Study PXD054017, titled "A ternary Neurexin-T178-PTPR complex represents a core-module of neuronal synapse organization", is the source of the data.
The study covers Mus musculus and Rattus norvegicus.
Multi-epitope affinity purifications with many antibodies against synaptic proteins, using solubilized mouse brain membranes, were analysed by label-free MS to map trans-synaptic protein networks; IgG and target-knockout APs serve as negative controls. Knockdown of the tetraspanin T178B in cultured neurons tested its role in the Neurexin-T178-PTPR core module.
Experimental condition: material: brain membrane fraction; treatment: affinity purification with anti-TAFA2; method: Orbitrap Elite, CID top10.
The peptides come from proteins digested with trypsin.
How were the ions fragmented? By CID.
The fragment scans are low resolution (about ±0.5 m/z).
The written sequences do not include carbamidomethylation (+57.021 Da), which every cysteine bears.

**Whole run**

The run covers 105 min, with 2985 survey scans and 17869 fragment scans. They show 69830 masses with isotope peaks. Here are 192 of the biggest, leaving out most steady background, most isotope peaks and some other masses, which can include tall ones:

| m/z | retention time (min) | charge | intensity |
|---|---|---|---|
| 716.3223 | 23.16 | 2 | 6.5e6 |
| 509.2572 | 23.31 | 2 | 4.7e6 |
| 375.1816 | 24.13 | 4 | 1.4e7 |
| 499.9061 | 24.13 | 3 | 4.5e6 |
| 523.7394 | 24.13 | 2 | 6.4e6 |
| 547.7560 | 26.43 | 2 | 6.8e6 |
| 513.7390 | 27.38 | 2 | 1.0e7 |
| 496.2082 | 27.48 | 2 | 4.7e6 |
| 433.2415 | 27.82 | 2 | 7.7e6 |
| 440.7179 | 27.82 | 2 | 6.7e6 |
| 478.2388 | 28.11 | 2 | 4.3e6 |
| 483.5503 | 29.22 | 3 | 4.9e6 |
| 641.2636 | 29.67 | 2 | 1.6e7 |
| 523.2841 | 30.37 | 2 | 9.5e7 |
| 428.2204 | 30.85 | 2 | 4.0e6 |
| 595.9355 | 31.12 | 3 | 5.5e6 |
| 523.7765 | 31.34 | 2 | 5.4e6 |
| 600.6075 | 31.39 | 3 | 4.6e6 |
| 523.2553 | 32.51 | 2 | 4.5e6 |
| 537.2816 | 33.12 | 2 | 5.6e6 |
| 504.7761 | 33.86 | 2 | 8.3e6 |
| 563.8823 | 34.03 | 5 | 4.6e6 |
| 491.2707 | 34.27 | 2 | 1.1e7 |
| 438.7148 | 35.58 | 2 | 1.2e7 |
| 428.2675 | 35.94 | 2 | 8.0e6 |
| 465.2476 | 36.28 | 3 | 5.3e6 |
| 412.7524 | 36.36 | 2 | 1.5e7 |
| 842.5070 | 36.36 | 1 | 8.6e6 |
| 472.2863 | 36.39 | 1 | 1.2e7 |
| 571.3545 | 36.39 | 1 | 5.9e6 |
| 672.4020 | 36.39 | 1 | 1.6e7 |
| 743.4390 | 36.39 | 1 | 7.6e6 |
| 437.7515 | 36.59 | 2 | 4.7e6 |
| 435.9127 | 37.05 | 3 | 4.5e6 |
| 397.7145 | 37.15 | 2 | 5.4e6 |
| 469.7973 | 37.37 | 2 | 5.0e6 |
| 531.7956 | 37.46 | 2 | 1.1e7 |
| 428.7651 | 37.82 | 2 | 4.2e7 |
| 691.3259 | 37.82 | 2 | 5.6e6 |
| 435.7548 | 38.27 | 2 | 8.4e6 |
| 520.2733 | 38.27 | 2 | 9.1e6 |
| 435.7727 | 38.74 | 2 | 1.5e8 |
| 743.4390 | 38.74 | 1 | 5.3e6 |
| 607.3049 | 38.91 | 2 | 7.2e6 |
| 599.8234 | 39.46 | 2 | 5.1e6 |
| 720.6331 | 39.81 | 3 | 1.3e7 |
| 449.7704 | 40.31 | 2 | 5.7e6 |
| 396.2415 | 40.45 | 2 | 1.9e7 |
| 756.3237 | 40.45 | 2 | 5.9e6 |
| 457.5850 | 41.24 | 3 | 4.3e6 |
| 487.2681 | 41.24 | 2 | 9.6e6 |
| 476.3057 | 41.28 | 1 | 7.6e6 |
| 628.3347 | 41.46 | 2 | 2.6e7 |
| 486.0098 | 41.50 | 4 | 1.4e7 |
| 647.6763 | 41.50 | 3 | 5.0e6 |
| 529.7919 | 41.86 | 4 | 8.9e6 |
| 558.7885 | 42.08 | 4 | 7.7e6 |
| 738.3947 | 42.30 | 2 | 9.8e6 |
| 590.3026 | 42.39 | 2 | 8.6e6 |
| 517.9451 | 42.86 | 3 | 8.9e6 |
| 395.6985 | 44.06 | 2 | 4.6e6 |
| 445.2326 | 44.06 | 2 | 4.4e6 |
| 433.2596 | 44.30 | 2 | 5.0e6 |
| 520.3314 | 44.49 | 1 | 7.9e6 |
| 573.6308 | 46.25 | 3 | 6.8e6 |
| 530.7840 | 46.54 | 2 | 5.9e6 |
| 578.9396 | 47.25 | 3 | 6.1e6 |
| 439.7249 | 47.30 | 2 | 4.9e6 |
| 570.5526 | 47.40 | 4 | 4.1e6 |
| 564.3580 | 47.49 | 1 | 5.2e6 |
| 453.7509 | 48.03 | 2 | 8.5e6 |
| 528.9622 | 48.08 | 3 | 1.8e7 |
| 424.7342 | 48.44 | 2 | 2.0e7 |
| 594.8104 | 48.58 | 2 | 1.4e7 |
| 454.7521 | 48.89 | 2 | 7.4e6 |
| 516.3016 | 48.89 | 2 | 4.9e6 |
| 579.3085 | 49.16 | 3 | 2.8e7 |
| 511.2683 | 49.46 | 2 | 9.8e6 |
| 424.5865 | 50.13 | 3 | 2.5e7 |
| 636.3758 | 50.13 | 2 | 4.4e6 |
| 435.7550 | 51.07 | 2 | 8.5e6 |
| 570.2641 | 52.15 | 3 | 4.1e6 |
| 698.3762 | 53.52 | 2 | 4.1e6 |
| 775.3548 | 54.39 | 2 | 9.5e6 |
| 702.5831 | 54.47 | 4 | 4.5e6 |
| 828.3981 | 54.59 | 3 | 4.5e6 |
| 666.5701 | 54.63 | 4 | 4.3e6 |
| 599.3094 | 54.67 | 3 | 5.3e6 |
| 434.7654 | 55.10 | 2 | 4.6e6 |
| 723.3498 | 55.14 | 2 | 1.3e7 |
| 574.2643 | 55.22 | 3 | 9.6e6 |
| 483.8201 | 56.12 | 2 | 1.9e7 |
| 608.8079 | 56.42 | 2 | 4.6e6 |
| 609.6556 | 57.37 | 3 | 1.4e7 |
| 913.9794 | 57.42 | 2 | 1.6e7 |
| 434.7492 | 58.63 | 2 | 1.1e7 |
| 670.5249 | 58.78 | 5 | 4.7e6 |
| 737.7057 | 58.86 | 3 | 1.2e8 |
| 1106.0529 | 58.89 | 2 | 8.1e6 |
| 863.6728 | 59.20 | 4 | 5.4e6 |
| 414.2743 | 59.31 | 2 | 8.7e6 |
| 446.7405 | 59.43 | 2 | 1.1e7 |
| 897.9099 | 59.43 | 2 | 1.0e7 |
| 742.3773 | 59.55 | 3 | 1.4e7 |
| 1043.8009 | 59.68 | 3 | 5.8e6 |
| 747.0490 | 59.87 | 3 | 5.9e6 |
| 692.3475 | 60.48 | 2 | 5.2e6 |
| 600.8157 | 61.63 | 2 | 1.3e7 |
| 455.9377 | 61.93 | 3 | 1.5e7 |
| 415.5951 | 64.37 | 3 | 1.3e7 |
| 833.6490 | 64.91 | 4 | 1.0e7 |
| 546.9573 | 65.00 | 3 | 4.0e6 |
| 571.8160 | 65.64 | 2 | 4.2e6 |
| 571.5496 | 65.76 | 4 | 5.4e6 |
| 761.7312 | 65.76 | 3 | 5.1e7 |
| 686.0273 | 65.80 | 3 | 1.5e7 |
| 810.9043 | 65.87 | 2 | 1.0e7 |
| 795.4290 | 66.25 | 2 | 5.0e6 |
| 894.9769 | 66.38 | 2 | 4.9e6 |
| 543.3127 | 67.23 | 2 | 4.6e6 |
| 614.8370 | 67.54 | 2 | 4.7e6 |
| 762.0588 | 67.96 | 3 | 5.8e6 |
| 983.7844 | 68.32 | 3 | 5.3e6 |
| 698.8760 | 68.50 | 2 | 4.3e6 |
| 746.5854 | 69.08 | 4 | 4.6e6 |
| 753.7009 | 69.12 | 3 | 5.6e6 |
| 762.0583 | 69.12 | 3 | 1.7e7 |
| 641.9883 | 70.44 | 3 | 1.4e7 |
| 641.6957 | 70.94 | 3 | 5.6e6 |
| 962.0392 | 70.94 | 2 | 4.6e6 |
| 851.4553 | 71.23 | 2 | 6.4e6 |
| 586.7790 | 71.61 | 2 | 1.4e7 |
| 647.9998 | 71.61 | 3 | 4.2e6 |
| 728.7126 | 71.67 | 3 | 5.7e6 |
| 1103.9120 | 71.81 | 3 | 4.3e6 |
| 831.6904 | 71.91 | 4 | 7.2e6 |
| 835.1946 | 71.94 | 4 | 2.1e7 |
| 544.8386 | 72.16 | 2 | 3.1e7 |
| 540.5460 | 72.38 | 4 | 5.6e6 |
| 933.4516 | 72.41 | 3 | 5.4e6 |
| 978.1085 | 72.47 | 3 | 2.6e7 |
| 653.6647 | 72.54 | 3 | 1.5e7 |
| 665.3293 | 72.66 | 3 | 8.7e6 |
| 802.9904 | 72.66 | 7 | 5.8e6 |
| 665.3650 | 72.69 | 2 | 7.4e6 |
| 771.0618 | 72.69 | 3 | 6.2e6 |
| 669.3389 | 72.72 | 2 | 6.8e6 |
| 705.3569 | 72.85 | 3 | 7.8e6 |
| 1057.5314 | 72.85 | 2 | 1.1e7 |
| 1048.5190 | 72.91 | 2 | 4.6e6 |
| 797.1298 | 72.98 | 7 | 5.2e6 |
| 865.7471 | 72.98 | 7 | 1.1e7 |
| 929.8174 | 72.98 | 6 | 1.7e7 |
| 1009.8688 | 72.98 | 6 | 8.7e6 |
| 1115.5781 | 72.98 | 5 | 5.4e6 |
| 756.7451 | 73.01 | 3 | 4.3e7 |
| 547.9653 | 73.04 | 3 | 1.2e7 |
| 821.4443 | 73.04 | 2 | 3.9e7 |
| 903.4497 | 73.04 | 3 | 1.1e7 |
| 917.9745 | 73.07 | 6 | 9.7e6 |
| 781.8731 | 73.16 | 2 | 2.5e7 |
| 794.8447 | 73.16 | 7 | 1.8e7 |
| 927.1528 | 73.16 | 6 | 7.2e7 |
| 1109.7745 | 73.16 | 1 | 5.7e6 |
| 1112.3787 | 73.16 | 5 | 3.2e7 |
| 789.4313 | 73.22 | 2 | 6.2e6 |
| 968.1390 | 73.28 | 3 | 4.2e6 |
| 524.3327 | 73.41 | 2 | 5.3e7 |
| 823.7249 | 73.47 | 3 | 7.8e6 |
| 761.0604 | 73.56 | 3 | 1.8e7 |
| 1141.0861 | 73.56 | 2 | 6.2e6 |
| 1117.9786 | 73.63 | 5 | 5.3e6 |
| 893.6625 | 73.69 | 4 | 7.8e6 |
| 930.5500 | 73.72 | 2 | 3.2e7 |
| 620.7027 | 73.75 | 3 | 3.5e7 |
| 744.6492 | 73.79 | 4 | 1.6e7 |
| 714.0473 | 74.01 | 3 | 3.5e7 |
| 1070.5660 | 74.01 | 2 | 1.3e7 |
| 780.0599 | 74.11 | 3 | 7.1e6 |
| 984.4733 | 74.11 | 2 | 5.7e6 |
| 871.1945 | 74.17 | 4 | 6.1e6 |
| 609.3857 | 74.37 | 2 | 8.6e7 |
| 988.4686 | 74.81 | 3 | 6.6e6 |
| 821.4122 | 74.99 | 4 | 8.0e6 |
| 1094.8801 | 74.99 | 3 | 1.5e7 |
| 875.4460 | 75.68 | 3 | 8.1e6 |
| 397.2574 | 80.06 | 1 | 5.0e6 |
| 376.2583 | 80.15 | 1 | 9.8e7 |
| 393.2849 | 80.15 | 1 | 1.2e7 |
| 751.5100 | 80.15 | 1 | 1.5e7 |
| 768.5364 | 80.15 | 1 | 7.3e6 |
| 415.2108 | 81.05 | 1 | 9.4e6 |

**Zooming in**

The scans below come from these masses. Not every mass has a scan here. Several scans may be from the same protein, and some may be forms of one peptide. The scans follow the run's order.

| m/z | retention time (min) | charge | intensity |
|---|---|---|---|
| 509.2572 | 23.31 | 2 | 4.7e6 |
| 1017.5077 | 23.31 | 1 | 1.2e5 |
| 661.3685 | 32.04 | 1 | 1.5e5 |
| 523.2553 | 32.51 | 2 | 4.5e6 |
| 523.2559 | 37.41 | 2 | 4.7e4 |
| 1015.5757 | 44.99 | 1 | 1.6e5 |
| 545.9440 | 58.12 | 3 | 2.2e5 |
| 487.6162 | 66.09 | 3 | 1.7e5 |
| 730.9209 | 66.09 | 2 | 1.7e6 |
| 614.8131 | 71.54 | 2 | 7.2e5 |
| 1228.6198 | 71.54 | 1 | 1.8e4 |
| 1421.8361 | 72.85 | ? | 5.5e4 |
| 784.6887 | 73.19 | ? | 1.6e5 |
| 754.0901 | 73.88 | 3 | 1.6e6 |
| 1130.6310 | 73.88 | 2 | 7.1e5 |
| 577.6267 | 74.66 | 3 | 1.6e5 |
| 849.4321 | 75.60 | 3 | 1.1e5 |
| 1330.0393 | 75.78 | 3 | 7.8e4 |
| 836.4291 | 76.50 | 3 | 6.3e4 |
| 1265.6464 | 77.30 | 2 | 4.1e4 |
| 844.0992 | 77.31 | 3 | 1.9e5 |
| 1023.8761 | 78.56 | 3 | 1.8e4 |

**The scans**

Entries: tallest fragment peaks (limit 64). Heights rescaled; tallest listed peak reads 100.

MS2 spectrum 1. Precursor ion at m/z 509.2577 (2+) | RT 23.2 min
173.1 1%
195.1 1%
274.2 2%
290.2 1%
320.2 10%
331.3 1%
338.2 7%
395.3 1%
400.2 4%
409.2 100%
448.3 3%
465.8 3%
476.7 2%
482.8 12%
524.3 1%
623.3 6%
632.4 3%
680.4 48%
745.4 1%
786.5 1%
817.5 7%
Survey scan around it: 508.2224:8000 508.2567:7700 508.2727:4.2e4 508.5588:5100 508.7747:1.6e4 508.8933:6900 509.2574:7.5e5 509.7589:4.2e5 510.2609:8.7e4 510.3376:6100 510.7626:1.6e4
Explained peaks: 409.2 is y7++; 680.4 is y6; 320.2 is b3-H2O; 817.5 is y7; 338.2 is b3; 623.3 is y5; 400.2 is y7-H2O++; 465.8 is y8++; 331.3 is y3; 524.3 is b5; 786.5 is b7; 395.3 is b4
Possible peptides: {"SLHGEYVGR": "99%"}

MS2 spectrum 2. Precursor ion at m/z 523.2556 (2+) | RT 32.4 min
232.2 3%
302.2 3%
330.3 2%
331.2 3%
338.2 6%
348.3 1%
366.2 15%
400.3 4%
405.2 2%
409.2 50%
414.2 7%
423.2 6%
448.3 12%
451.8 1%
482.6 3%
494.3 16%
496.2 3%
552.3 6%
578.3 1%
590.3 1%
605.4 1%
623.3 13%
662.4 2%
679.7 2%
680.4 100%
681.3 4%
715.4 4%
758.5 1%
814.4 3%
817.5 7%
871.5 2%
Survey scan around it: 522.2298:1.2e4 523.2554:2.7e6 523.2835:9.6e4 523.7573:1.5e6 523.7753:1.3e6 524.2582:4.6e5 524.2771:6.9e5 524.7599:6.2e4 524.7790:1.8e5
Against scan 1, the neutral mass is about 28.00 Da heavier. Shared peaks include scan 1's y3, y5, y6, y7 and y7++. Moved by the same mass: that scan's b3 to 366.2, b4 to 423.2, b5 to 552.3, b7 to 814.4.
Explained peaks: 680.4 is y6; 409.2 is y7++; 494.3 is y4; 366.2 is b3; 623.3 is y5; 817.5 is y7; 338.2 is a3; 423.2 is b4; 552.3 is b5; 681.3 is y6 iso1; 715.4 is b6; 400.3 is y7-H2O++; 331.2 is y3; 232.2 is y2; 814.4 is b7; 405.2 is b4-H2O
Possible peptides: {"(fo)-SLHGEYVGR": "80%", "S(fo)LHGEYVGR": "5%"}
The fragments leave the site open.

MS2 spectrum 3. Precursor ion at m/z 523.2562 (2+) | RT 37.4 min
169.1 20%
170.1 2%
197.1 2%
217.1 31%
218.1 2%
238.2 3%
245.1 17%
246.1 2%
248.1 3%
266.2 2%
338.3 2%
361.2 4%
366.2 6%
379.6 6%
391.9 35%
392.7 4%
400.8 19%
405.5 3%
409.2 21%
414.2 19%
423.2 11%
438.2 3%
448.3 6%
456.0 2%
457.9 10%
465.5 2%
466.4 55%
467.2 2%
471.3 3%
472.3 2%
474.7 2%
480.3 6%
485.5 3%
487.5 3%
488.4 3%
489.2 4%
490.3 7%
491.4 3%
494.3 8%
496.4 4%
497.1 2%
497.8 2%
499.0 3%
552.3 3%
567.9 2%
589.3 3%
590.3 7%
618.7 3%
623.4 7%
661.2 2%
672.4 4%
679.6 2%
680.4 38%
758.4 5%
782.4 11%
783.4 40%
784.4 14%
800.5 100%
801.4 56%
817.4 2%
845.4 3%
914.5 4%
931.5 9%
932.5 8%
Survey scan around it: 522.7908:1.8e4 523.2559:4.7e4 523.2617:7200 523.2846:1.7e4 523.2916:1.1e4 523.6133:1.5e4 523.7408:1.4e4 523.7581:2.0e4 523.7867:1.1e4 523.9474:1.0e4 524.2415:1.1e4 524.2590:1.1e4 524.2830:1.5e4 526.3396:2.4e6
Against scan 1, the neutral mass is about 28.00 Da heavier. Recurring here: scan 1's y5, y6, y7 and y7++. Moved by the same mass: that scan's b3 to 366.2, b4 to 423.2, b5 to 552.3.
Explained peaks: 680.4 is y6; 409.2 is y7++; 423.2 is b4; 494.3 is y4; 623.4 is y5; 366.2 is b3; 552.3 is b5; 817.4 is y7; 338.3 is a3
Possible peptides: {"S(fo)LHGEYVGR": "60%", "(fo)-SLHGEYVGR": "30%"}
The fragments leave the site open.

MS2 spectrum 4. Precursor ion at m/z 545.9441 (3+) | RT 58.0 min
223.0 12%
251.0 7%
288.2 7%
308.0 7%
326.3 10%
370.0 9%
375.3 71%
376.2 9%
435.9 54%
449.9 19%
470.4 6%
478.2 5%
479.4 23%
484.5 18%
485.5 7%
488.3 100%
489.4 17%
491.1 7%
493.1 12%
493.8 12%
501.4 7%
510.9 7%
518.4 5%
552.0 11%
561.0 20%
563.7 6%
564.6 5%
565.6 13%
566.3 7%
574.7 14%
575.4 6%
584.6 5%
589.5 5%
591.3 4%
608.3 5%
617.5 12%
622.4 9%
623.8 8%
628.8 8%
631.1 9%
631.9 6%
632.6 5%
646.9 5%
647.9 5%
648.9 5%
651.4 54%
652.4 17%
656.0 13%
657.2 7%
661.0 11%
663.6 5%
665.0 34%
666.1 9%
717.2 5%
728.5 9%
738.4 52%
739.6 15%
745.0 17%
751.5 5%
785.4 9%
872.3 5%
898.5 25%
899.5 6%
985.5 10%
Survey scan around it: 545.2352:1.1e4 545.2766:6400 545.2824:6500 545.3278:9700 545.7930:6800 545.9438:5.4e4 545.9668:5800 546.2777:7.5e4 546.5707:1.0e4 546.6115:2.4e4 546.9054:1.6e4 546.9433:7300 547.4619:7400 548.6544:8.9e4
Explained peaks: 488.3 is y4; 375.3 is y3; 651.4 is y5; 738.4 is y6; 665.0 is y11++; 898.5 is b7; 449.9 is b7++; 484.5 is b8-H2O++; 489.4 is y4 iso1; 652.4 is y5 iso1; 745.0 is y12++; 739.6 is y6 iso1; 574.7 is b9++; 656.0 is y11-H2O++; 493.1 is b8++; 326.3 is y5++; 985.5 is b8; 622.4 is b10-H2O++; 370.0 is y6++; 785.4 is b6; 376.2 is y3 iso1; 728.5 is b5; 308.0 is b2; 288.2 is y2; 470.4 is y4-H2O; 899.5 is b7 iso1
Possible peptides: {"FCKEYGLSYLSLR": "85%", "FCKDYALSYLSLR": "10%"}
More than one peptide fits the precursor and some of the fragments.

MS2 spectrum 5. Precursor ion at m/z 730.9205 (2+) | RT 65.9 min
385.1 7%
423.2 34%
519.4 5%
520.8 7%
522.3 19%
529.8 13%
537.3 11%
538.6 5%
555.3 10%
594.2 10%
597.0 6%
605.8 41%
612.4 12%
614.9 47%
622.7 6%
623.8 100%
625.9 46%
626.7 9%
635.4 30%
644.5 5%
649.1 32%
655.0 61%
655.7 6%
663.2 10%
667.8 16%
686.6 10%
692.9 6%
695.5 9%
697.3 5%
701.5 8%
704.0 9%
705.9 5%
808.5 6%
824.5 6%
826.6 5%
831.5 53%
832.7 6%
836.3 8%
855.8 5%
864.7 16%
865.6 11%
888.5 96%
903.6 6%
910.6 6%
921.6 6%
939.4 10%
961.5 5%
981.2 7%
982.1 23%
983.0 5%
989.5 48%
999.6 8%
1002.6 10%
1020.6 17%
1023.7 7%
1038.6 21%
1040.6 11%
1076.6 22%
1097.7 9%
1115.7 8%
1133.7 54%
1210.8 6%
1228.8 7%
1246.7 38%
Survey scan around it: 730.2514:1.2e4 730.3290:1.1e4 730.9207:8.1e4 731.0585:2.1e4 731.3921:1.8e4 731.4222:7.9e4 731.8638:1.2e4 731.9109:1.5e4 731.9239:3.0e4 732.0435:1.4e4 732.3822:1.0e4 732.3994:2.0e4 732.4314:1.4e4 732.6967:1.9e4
Explained peaks: 623.8 is y12++; 888.5 is y8; 1133.7 is y11; 831.5 is y7; 989.5 is y9; 1246.7 is y12; 423.2 is y3; 635.4 is y5; 1076.6 is y10; 1038.6 is b11; 522.3 is y4; 1020.6 is b11-H2O; 529.8 is y10-H2O++; 612.4 is b7-H2O; 555.3 is b6-H2O; 939.4 is b10; 1115.7 is y11-H2O; 1228.8 is y12-H2O; 385.1 is b4; 808.5 is b9-H2O; 921.6 is b10-H2O; 826.6 is b9
Possible peptides: {"TILGSTGPVLVFEK": "99%"}

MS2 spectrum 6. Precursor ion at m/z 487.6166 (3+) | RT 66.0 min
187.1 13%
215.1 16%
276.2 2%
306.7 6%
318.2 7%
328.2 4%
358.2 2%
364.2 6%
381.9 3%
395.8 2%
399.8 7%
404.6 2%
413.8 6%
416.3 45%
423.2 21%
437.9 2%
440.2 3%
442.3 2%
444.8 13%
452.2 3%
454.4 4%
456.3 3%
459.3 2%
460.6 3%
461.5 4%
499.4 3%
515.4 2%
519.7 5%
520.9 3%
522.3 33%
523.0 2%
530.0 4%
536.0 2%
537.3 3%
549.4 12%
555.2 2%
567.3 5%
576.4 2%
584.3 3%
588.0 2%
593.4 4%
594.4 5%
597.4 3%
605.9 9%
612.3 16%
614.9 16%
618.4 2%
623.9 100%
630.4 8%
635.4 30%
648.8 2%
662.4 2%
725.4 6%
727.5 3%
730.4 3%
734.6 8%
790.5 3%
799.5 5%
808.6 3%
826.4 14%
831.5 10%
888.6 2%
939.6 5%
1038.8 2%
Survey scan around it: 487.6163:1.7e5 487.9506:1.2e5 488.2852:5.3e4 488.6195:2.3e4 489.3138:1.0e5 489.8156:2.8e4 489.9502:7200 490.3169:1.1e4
The same neutral mass as scan 5, in a different charge state and at about the same time. The peaks in common include scan 5's b9, b10, y3, y4, y5, y7, y8 and y12++.
Explained peaks: 623.9 is y12++; 416.3 is y7++; 522.3 is y4; 635.4 is y5; 423.2 is y3; 612.3 is b7-H2O; 215.1 is b2; 614.9 is y12-H2O++; 826.4 is b9; 187.1 is a2; 444.8 is y8++; 831.5 is y7; 734.6 is y6; 630.4 is b7; 318.2 is y5++; 413.8 is b9++; 364.2 is b8++; 939.6 is b10; 567.3 is y11++; 593.4 is b12++; 328.2 is b3; 454.4 is b5-H2O; 727.5 is b8; 888.6 is y8; 618.4 is y5-NH3; 276.2 is y2
Possible peptides: {"TILGSTGPVLVFEK": "99%"}

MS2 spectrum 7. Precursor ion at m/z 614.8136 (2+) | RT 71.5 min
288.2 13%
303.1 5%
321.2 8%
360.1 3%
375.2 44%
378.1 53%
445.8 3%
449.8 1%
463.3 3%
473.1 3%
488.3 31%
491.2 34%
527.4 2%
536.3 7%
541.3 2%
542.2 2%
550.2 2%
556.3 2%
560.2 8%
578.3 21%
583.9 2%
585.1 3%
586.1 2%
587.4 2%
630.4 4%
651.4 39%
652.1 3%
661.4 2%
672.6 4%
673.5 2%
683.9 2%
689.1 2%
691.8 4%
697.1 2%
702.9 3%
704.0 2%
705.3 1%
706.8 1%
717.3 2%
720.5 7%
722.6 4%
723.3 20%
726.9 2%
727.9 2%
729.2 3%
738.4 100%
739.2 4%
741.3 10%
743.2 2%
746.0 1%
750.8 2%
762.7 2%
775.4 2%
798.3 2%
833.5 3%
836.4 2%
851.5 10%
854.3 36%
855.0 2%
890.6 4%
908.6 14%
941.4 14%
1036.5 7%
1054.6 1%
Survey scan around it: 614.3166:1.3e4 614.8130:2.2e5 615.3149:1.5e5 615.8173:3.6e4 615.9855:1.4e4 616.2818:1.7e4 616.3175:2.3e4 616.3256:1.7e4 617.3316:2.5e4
Relative to scan 4, this peptide measures about 407.20 Da lighter. Shared peaks include scan 4's y2, y3, y4, y5 and y6. Moved by the same mass: scan 4's b5 to 321.2 (b2 here), b6 to 378.1 (b3 here), b7 to 491.2 (b4 here), b8 to 578.3 (b5 here).
Explained peaks: 738.4 is y6; 378.1 is b3; 375.2 is y3; 651.4 is y5; 854.3 is b7; 491.2 is b4; 488.3 is y4; 578.3 is b5; 723.3 is b6-H2O; 941.4 is b8; 908.6 is y8; 288.2 is y2; 851.5 is y7; 741.3 is b6; 560.2 is b5-H2O; 321.2 is b2; 536.3 is y9++; 720.5 is y6-H2O; 1036.5 is b9-H2O; 303.1 is b2-H2O; 739.2 is y6 iso1; 890.6 is y8-H2O; 360.1 is b3-H2O; 473.1 is b4-H2O; 833.5 is y7-H2O; 463.3 is a4; 836.4 is b7-H2O
Possible peptides: {"(fo)-EYGLSYLSLR": "90%"}

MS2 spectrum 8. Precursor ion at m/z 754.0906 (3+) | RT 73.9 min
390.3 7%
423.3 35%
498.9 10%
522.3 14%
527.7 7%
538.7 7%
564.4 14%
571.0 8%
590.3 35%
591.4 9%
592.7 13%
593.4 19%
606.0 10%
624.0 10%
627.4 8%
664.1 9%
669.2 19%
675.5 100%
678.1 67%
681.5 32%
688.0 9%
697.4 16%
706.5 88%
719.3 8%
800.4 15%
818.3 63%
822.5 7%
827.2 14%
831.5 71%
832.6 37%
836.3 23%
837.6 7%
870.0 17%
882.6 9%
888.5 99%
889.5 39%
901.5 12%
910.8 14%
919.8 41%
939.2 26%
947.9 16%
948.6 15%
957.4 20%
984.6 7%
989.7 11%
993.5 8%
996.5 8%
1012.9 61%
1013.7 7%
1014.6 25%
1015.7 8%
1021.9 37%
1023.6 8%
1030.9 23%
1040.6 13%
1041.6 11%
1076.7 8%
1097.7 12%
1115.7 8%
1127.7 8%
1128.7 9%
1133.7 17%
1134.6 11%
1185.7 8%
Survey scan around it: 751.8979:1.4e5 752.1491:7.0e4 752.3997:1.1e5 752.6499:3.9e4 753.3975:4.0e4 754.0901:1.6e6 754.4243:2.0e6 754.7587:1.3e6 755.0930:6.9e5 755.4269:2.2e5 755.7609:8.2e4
Against scan 6, the neutral mass is about 799.42 Da heavier. The peaks in common include scan 6's y3, y4, y7, y8 and y12++. Moved by the same mass: that scan's b2 to 1014.6 (b10 here), b3 to 1127.7 (b11 here).
Explained peaks: 888.5 is y8; 706.5 is b15-H2O++; 831.5 is y7; 678.1 is b14-H2O++; 919.8 is b19++; 889.5 is y8 iso1; 832.6 is y7 iso1; 423.3 is y3; 590.3 is b6; 1014.6 is b10; 836.3 is y16++; 870.0 is b18++; 1133.7 is y11; 800.4 is b8; 564.4 is b11++; 522.3 is y4; 901.5 is b9; 989.7 is y9; 1134.6 is y11 iso1; 624.0 is y12++; 591.4 is b6 iso1; 1127.7 is b11; 1015.7 is b10 iso1; 627.4 is b13-H2O++; 1076.7 is y10; 996.5 is b10-H2O
Possible peptides: {"SLFGGQPLTILGSTGPVLVFEK": "99%"}

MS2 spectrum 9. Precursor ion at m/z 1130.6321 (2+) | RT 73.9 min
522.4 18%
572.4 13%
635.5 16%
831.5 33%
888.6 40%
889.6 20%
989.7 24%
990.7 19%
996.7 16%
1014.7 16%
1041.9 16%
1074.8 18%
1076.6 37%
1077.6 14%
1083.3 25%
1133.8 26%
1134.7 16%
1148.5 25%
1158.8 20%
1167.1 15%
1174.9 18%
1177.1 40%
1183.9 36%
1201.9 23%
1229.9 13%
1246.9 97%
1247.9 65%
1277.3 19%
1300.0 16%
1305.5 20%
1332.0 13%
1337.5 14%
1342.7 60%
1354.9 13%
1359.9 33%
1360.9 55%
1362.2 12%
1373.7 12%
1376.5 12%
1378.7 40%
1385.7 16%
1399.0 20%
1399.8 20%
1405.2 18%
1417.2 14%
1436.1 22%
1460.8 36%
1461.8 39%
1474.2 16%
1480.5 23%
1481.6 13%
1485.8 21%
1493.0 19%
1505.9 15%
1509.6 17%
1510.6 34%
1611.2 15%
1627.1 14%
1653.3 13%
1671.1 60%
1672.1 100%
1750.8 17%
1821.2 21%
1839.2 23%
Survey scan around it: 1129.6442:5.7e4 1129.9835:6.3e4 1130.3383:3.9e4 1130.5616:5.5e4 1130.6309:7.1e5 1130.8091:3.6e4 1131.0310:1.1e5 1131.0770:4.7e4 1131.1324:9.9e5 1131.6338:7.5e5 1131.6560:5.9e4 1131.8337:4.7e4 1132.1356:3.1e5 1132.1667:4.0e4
The same neutral mass as scan 8, at another charge and at about the same time. The peaks in common include scan 8's b10, y4, y7, y8, y9, y10 and y11.
Explained peaks: 1246.9 is y12; 1247.9 is y12 iso1; 1671.1 is y16; 888.6 is y8; 1461.8 is y14 iso1; 1076.6 is y10; 1460.8 is y14; 831.5 is y7; 1359.9 is y13; 1133.8 is y11; 989.7 is y9; 1839.2 is y18-NH3; 1821.2 is b19-NH3; 889.6 is y8 iso1; 990.7 is y9 iso1; 522.4 is y4; 996.7 is b10-H2O; 1014.7 is b10; 1134.7 is y11 iso1; 635.5 is y5; 1077.6 is y10 iso1; 572.4 is b6-H2O; 1354.9 is b14-H2O
Possible peptides: {"SLFGGQPLTILGSTGPVLVFEK": "99%"}

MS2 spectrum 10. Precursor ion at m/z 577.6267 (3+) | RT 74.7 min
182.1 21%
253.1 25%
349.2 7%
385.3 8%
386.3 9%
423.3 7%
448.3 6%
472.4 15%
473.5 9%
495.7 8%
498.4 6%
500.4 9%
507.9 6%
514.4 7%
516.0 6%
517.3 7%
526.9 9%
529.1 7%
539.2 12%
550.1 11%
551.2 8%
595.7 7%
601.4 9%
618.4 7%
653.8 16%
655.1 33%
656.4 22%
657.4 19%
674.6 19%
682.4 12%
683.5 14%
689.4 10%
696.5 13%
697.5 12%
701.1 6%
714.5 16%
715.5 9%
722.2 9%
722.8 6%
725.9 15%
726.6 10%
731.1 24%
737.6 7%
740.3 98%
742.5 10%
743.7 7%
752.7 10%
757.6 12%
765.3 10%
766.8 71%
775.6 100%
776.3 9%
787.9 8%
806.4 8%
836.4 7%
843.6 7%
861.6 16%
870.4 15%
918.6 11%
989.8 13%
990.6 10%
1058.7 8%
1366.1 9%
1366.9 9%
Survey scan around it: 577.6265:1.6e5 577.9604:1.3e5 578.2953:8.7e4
Explained peaks: 775.6 is b16++; 740.3 is b15++; 766.8 is b16-H2O++; 655.1 is b13++; 253.1 is y2; 731.1 is b15-H2O++; 182.1 is y1; 861.6 is b8; 714.5 is b7; 870.4 is y9; 683.5 is b14++; 696.5 is b7-H2O; 539.2 is b11++; 918.6 is b9; 742.5 is y7; 601.4 is b6; 715.5 is b7 iso1; 385.3 is b4; 495.7 is b10++; 514.4 is b5; 423.3 is y4; 843.6 is b8-H2O
Possible peptides: {"ISAIESLFGASMTGIAY": "99%"}

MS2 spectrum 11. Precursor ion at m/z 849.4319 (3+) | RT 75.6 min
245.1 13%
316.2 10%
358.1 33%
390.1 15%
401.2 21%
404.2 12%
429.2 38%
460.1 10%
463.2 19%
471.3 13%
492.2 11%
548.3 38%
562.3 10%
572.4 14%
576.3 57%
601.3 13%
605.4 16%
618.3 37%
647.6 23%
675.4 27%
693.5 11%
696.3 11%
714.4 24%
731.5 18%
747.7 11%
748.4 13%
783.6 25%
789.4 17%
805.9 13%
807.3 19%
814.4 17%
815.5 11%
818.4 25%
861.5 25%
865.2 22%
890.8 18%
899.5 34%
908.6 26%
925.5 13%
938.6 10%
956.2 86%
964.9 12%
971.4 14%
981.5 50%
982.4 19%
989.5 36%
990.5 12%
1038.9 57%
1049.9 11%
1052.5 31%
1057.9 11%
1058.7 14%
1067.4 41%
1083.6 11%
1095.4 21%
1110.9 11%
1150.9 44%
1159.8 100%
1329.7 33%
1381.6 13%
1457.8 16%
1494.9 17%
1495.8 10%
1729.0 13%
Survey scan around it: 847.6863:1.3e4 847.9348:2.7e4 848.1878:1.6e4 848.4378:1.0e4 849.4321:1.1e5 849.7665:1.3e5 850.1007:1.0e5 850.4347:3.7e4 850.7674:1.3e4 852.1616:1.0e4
Relative to scan 10, the neutral mass is about 815.42 Da heavier. Recurring here: scan 10's b6, b7 and b8.
Explained peaks: 1159.8 is b23++; 956.2 is b19-H2O++; 1038.9 is b20++; 981.5 is y9; 1150.9 is b23-H2O++; 1067.4 is b21++; 618.3 is y6; 989.5 is b10; 899.5 is b18-H2O++; 1052.5 is y10; 908.6 is b18++; 783.6 is b16++; 818.4 is y8; 861.5 is b8; 714.4 is b7; 865.2 is b17++; 1095.4 is b22++; 982.4 is y9 iso1; 731.5 is y7; 1494.9 is b15; 601.3 is b6; 471.3 is y5; 1381.6 is b14; 1729.0 is b17; 964.9 is b19++; 990.5 is b10 iso1; 1495.8 is b15 iso1
Possible peptides: {"ISAIESLFGASM(ox)TGIAYSLFGGQPL": "90%"}

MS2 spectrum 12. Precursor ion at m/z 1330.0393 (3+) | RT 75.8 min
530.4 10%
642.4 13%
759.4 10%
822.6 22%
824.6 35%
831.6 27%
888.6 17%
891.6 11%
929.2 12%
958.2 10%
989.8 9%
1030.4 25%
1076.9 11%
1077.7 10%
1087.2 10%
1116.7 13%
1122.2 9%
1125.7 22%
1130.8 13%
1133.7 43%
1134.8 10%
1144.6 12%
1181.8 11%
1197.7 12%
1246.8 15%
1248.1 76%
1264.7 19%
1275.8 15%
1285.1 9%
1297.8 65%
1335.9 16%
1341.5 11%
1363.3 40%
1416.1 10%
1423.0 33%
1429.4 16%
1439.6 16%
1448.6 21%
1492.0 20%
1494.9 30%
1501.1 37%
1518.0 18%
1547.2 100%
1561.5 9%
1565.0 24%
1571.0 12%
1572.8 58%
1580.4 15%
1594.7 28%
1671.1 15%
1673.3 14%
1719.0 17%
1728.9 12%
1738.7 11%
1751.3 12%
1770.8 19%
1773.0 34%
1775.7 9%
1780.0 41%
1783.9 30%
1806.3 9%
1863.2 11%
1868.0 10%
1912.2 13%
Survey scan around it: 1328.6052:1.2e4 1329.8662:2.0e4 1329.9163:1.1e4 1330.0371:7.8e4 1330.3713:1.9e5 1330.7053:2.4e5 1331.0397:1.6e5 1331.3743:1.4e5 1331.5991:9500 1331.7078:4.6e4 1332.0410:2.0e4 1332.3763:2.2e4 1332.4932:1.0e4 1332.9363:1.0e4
Compared with scan 8, this peptide measures about 1727.85 Da heavier. Shared peaks include that scan's y7, y8 and y11. Shifted by that mass, divided by the ion's charge: that scan's b19++ to 1783.9 (b36++ here).
Explained peaks: 1248.1 is y24++; 1133.7 is y11; 1783.9 is b36++; 1494.9 is b15; 831.6 is y7; 1264.7 is b25++; 888.6 is y8; 1671.1 is y16; 1246.8 is y12; 1116.7 is y11-NH3; 1130.8 is y22++; 1728.9 is b17; 1076.9 is y10 or b11; 1134.8 is y11 iso1; 989.8 is y9 or b10
Possible peptides: {"ISAIESLFGASM(ox)TGIAYSLFGGQPLTILGSTGPVLVFEK": "90%"}

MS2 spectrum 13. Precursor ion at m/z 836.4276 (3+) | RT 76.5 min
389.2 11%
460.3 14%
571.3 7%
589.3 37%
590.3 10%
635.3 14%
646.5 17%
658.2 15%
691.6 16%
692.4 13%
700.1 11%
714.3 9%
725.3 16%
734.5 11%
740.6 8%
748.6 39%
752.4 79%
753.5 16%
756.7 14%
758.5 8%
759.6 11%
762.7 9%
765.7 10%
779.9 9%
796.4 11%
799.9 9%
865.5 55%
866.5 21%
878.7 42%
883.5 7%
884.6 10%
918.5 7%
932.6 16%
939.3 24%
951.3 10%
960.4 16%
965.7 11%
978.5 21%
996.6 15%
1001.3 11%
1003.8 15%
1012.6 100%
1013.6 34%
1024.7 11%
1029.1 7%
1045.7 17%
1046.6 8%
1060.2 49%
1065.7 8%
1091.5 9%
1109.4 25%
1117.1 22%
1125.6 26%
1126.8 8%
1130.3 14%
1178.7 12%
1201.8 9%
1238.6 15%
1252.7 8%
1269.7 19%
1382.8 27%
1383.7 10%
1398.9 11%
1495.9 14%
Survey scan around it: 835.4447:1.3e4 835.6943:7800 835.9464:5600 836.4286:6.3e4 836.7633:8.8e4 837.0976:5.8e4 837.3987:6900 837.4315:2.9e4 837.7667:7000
Explained peaks: 1012.6 is y8; 752.4 is y6; 865.5 is y7; 1060.2 is b18++; 878.7 is b15++; 748.6 is b13++; 589.3 is y5; 1013.6 is y8 iso1; 1382.8 is b12; 1125.6 is y9; 1109.4 is b10; 1117.1 is b19++; 866.5 is y7 iso1; 978.5 is b9-H2O; 1269.7 is b11; 753.5 is y6 iso1; 725.3 is b6; 996.6 is b9; 1238.6 is y10; 460.3 is y4; 756.7 is y12++; 1495.9 is b13; 635.3 is b11++; 1130.3 is y19++; 796.4 is b7; 1024.7 is b17++; 965.7 is y16++; 1001.3 is y17++; 700.1 is y11++; 1398.9 is y11; 389.2 is y3; 1383.7 is b12 iso1; 590.3 is y5 iso1; 1065.7 is y18++; 1126.8 is y9 iso1; 571.3 is y5-H2O
Possible peptides: {"FTEEAFASLICIIFIYEALEK": "50%", "FTEEAFASLICIIFIYEAIEK": "50%"}
Mass alone cannot separate the I and L versions.

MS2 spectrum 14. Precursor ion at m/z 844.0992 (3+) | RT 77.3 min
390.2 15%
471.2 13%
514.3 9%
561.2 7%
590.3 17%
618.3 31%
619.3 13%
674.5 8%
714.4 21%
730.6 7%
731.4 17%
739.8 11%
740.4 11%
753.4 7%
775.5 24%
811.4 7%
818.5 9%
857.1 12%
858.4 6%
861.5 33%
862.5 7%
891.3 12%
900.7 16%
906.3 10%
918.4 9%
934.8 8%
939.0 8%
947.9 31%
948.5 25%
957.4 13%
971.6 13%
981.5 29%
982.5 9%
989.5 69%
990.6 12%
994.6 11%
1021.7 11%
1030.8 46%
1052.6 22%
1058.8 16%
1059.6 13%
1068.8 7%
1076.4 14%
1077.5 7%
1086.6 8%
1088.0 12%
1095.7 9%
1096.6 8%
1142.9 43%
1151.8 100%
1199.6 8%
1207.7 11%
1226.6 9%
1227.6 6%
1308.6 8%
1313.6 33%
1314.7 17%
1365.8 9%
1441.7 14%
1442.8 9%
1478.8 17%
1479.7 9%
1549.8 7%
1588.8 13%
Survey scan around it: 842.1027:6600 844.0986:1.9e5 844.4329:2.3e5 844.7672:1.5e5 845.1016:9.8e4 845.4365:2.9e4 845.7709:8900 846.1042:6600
Compared with scan 11, the neutral mass is about 16.00 Da lighter. The peaks in common include scan 11's b8, b10, y5, y6, y7, y8, y9 and y10. Moved by the same mass, divided by the ion's charge: that scan's b14 to 1365.8, b15 to 1478.8, b16++ to 775.5, b17++ to 857.1, b18++ to 900.7.
Explained peaks: 1151.8 is b23++; 989.5 is b10; 1030.8 is b20++; 1142.9 is b23-H2O++; 861.5 is b8; 618.3 is y6; 947.9 is b19-H2O++; 981.5 is y9; 775.5 is b16++; 1052.6 is y10; 714.4 is b7; 731.4 is y7; 1478.8 is b15; 900.7 is b18++; 1076.4 is b11; 957.4 is b19++; 971.6 is b10-H2O; 619.3 is y6 iso1; 471.2 is y5; 1088.0 is b22++; 857.1 is b17++; 990.6 is b10 iso1; 1207.7 is b12; 1021.7 is b20-H2O++; 739.8 is b15++; 918.4 is b9; 818.5 is y8; 1365.8 is b14; 514.3 is b5; 1479.7 is b15 iso1; 982.5 is y9 iso1; 674.5 is b14-H2O++; 1308.6 is b13; 862.5 is b8 iso1; 1549.8 is b16; 1077.5 is b11 iso1
Possible peptides: {"ISAIESLFGASMTGIAYSLFGGQPL": "99%"}

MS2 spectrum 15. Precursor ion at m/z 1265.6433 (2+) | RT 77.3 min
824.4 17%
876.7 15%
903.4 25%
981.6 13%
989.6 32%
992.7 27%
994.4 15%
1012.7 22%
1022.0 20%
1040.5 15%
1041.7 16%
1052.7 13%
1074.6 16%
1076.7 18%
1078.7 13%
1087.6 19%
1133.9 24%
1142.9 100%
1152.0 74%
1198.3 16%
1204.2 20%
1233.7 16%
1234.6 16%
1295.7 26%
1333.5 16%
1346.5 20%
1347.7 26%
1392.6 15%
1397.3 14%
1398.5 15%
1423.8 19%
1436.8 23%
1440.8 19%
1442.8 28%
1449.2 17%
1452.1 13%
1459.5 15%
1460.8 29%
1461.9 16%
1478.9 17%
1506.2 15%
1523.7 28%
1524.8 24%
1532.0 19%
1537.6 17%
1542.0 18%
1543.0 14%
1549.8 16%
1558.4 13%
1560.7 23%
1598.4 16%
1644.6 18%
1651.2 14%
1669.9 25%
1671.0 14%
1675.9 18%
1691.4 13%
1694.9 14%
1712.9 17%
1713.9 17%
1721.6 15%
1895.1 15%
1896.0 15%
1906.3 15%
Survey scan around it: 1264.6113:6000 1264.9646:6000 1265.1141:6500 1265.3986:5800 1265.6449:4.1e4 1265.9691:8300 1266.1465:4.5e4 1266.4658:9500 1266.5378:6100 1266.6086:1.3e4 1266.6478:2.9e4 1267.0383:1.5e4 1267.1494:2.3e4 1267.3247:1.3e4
Same neutral mass as scan 14, in a different charge state and at about the same time. Shared peaks include that scan's b10, b11, b15, b16, y9 and y10.
Explained peaks: 989.6 is b10; 1460.8 is b15-H2O; 1347.7 is b14-H2O; 1669.9 is y17; 1436.8 is y14-H2O; 1532.0 is b16-H2O; 1076.7 is b11; 1542.0 is y15; 1478.9 is b15; 1712.9 is b17; 1713.9 is b17 iso1; 1461.9 is b15-H2O iso1; 1549.8 is b16; 1895.1 is b19-H2O; 1896.0 is b19-H2O iso1; 1671.0 is y17 iso1; 1543.0 is y15 iso1; 1694.9 is b17-H2O; 1052.7 is y10; 981.6 is y9
Possible peptides: {"ISAIESLFGASMTGIAYSLFGGQPL": "70%", "other": "30%"}

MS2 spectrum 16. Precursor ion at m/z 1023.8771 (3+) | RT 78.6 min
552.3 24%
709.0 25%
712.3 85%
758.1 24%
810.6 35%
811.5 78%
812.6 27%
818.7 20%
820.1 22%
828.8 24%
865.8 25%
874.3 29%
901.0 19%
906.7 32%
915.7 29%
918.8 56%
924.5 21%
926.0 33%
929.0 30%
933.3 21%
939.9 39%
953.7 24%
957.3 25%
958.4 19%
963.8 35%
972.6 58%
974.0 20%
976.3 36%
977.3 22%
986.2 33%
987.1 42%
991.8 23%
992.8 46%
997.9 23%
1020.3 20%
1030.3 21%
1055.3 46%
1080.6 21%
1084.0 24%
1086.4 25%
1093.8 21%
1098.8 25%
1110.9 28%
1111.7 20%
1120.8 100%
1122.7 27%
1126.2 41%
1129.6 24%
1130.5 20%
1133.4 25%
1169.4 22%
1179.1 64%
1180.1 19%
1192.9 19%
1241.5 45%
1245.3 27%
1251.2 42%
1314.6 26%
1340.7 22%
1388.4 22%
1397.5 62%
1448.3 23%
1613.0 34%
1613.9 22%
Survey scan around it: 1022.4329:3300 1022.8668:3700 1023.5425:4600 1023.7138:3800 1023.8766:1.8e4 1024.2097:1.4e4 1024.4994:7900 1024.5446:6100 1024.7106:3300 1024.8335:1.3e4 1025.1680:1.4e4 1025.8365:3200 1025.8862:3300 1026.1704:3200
Explained peaks: 1120.8 is b22-H2O++; 712.3 is y5; 811.5 is y6; 1179.1 is b23++; 1397.5 is b26++; 1613.0 is b15; 986.2 is b19++; 812.6 is y6 iso1; 1314.6 is y23++; 1098.8 is y9; 1129.6 is b22++; 552.3 is y4; 1448.3 is b27++; 1613.9 is b15 iso1; 1388.4 is b26-H2O++; 1340.7 is b25++; 924.5 is y7; 1080.6 is y9-H2O
Possible peptides: {"ASIGLWTATLCIILVATDASSLVCYITR with an M+1 precursor": "90%"}

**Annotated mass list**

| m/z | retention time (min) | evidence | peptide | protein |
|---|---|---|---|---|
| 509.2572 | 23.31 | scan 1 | SLHGEYVGR | Slc4a10 |
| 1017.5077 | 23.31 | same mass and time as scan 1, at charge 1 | SLHGEYVGR | Slc4a10 |
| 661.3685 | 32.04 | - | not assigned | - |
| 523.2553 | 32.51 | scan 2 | (fo)-SLHGEYVGR (site uncertain) | Slc4a10 |
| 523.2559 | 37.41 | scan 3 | S(fo)LHGEYVGR (site uncertain) | Slc4a10 |
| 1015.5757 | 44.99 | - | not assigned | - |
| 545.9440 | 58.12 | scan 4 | FCKEYGLSYLSLR | Slc4a10 |
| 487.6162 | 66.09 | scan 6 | TILGSTGPVLVFEK | Slc4a10 (or a close relative) |
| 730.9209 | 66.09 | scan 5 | TILGSTGPVLVFEK | Slc4a10 (or a close relative) |
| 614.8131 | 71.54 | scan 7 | (fo)-EYGLSYLSLR | Slc4a10 |
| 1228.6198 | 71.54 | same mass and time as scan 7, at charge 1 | (fo)-EYGLSYLSLR | Slc4a10 |
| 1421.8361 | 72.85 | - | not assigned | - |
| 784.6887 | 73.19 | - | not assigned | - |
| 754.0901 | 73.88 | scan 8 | SLFGGQPLTILGSTGPVLVFEK | Slc4a10 |
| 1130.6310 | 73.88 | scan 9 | SLFGGQPLTILGSTGPVLVFEK | Slc4a10 |
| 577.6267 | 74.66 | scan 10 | ISAIESLFGASMTGIAY | Slc4a10 (or a close relative) |
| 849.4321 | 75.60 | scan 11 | ISAIESLFGASM(ox)TGIAYSLFGGQPL | Slc4a10 |
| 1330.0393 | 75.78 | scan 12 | ISAIESLFGASM(ox)TGIAYSLFGGQPLTILGSTGPVLVFEK | Slc4a10 |
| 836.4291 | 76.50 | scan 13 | FTEEAFASLICIIFIYEALEK (I or L uncertain) | Slc4a10 (or a close relative) |
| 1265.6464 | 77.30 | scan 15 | ISAIESLFGASMTGIAYSLFGGQPL (uncertain) | Slc4a10, if the peptide is right |
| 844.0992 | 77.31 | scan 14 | ISAIESLFGASMTGIAYSLFGGQPL | Slc4a10 |
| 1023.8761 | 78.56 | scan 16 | ASIGLWTATLCIILVATDASSLVCYITR with an M+1 precursor | Slc4a10 |

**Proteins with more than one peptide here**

- Scans 1, 2, 3, 4, 5, 6, 7, 8, 9, 10, 11, 12, 13, 14 and 16: 10 peptides of Sodium-driven chloride bicarbonate exchanger (Slc4a10, Q5DTL9). These scans cover residues 539-577, 582-643 and 705-713 of its 1118 residues. 3 of the peptides could also come from a close relative. Scan 15 may belong here too.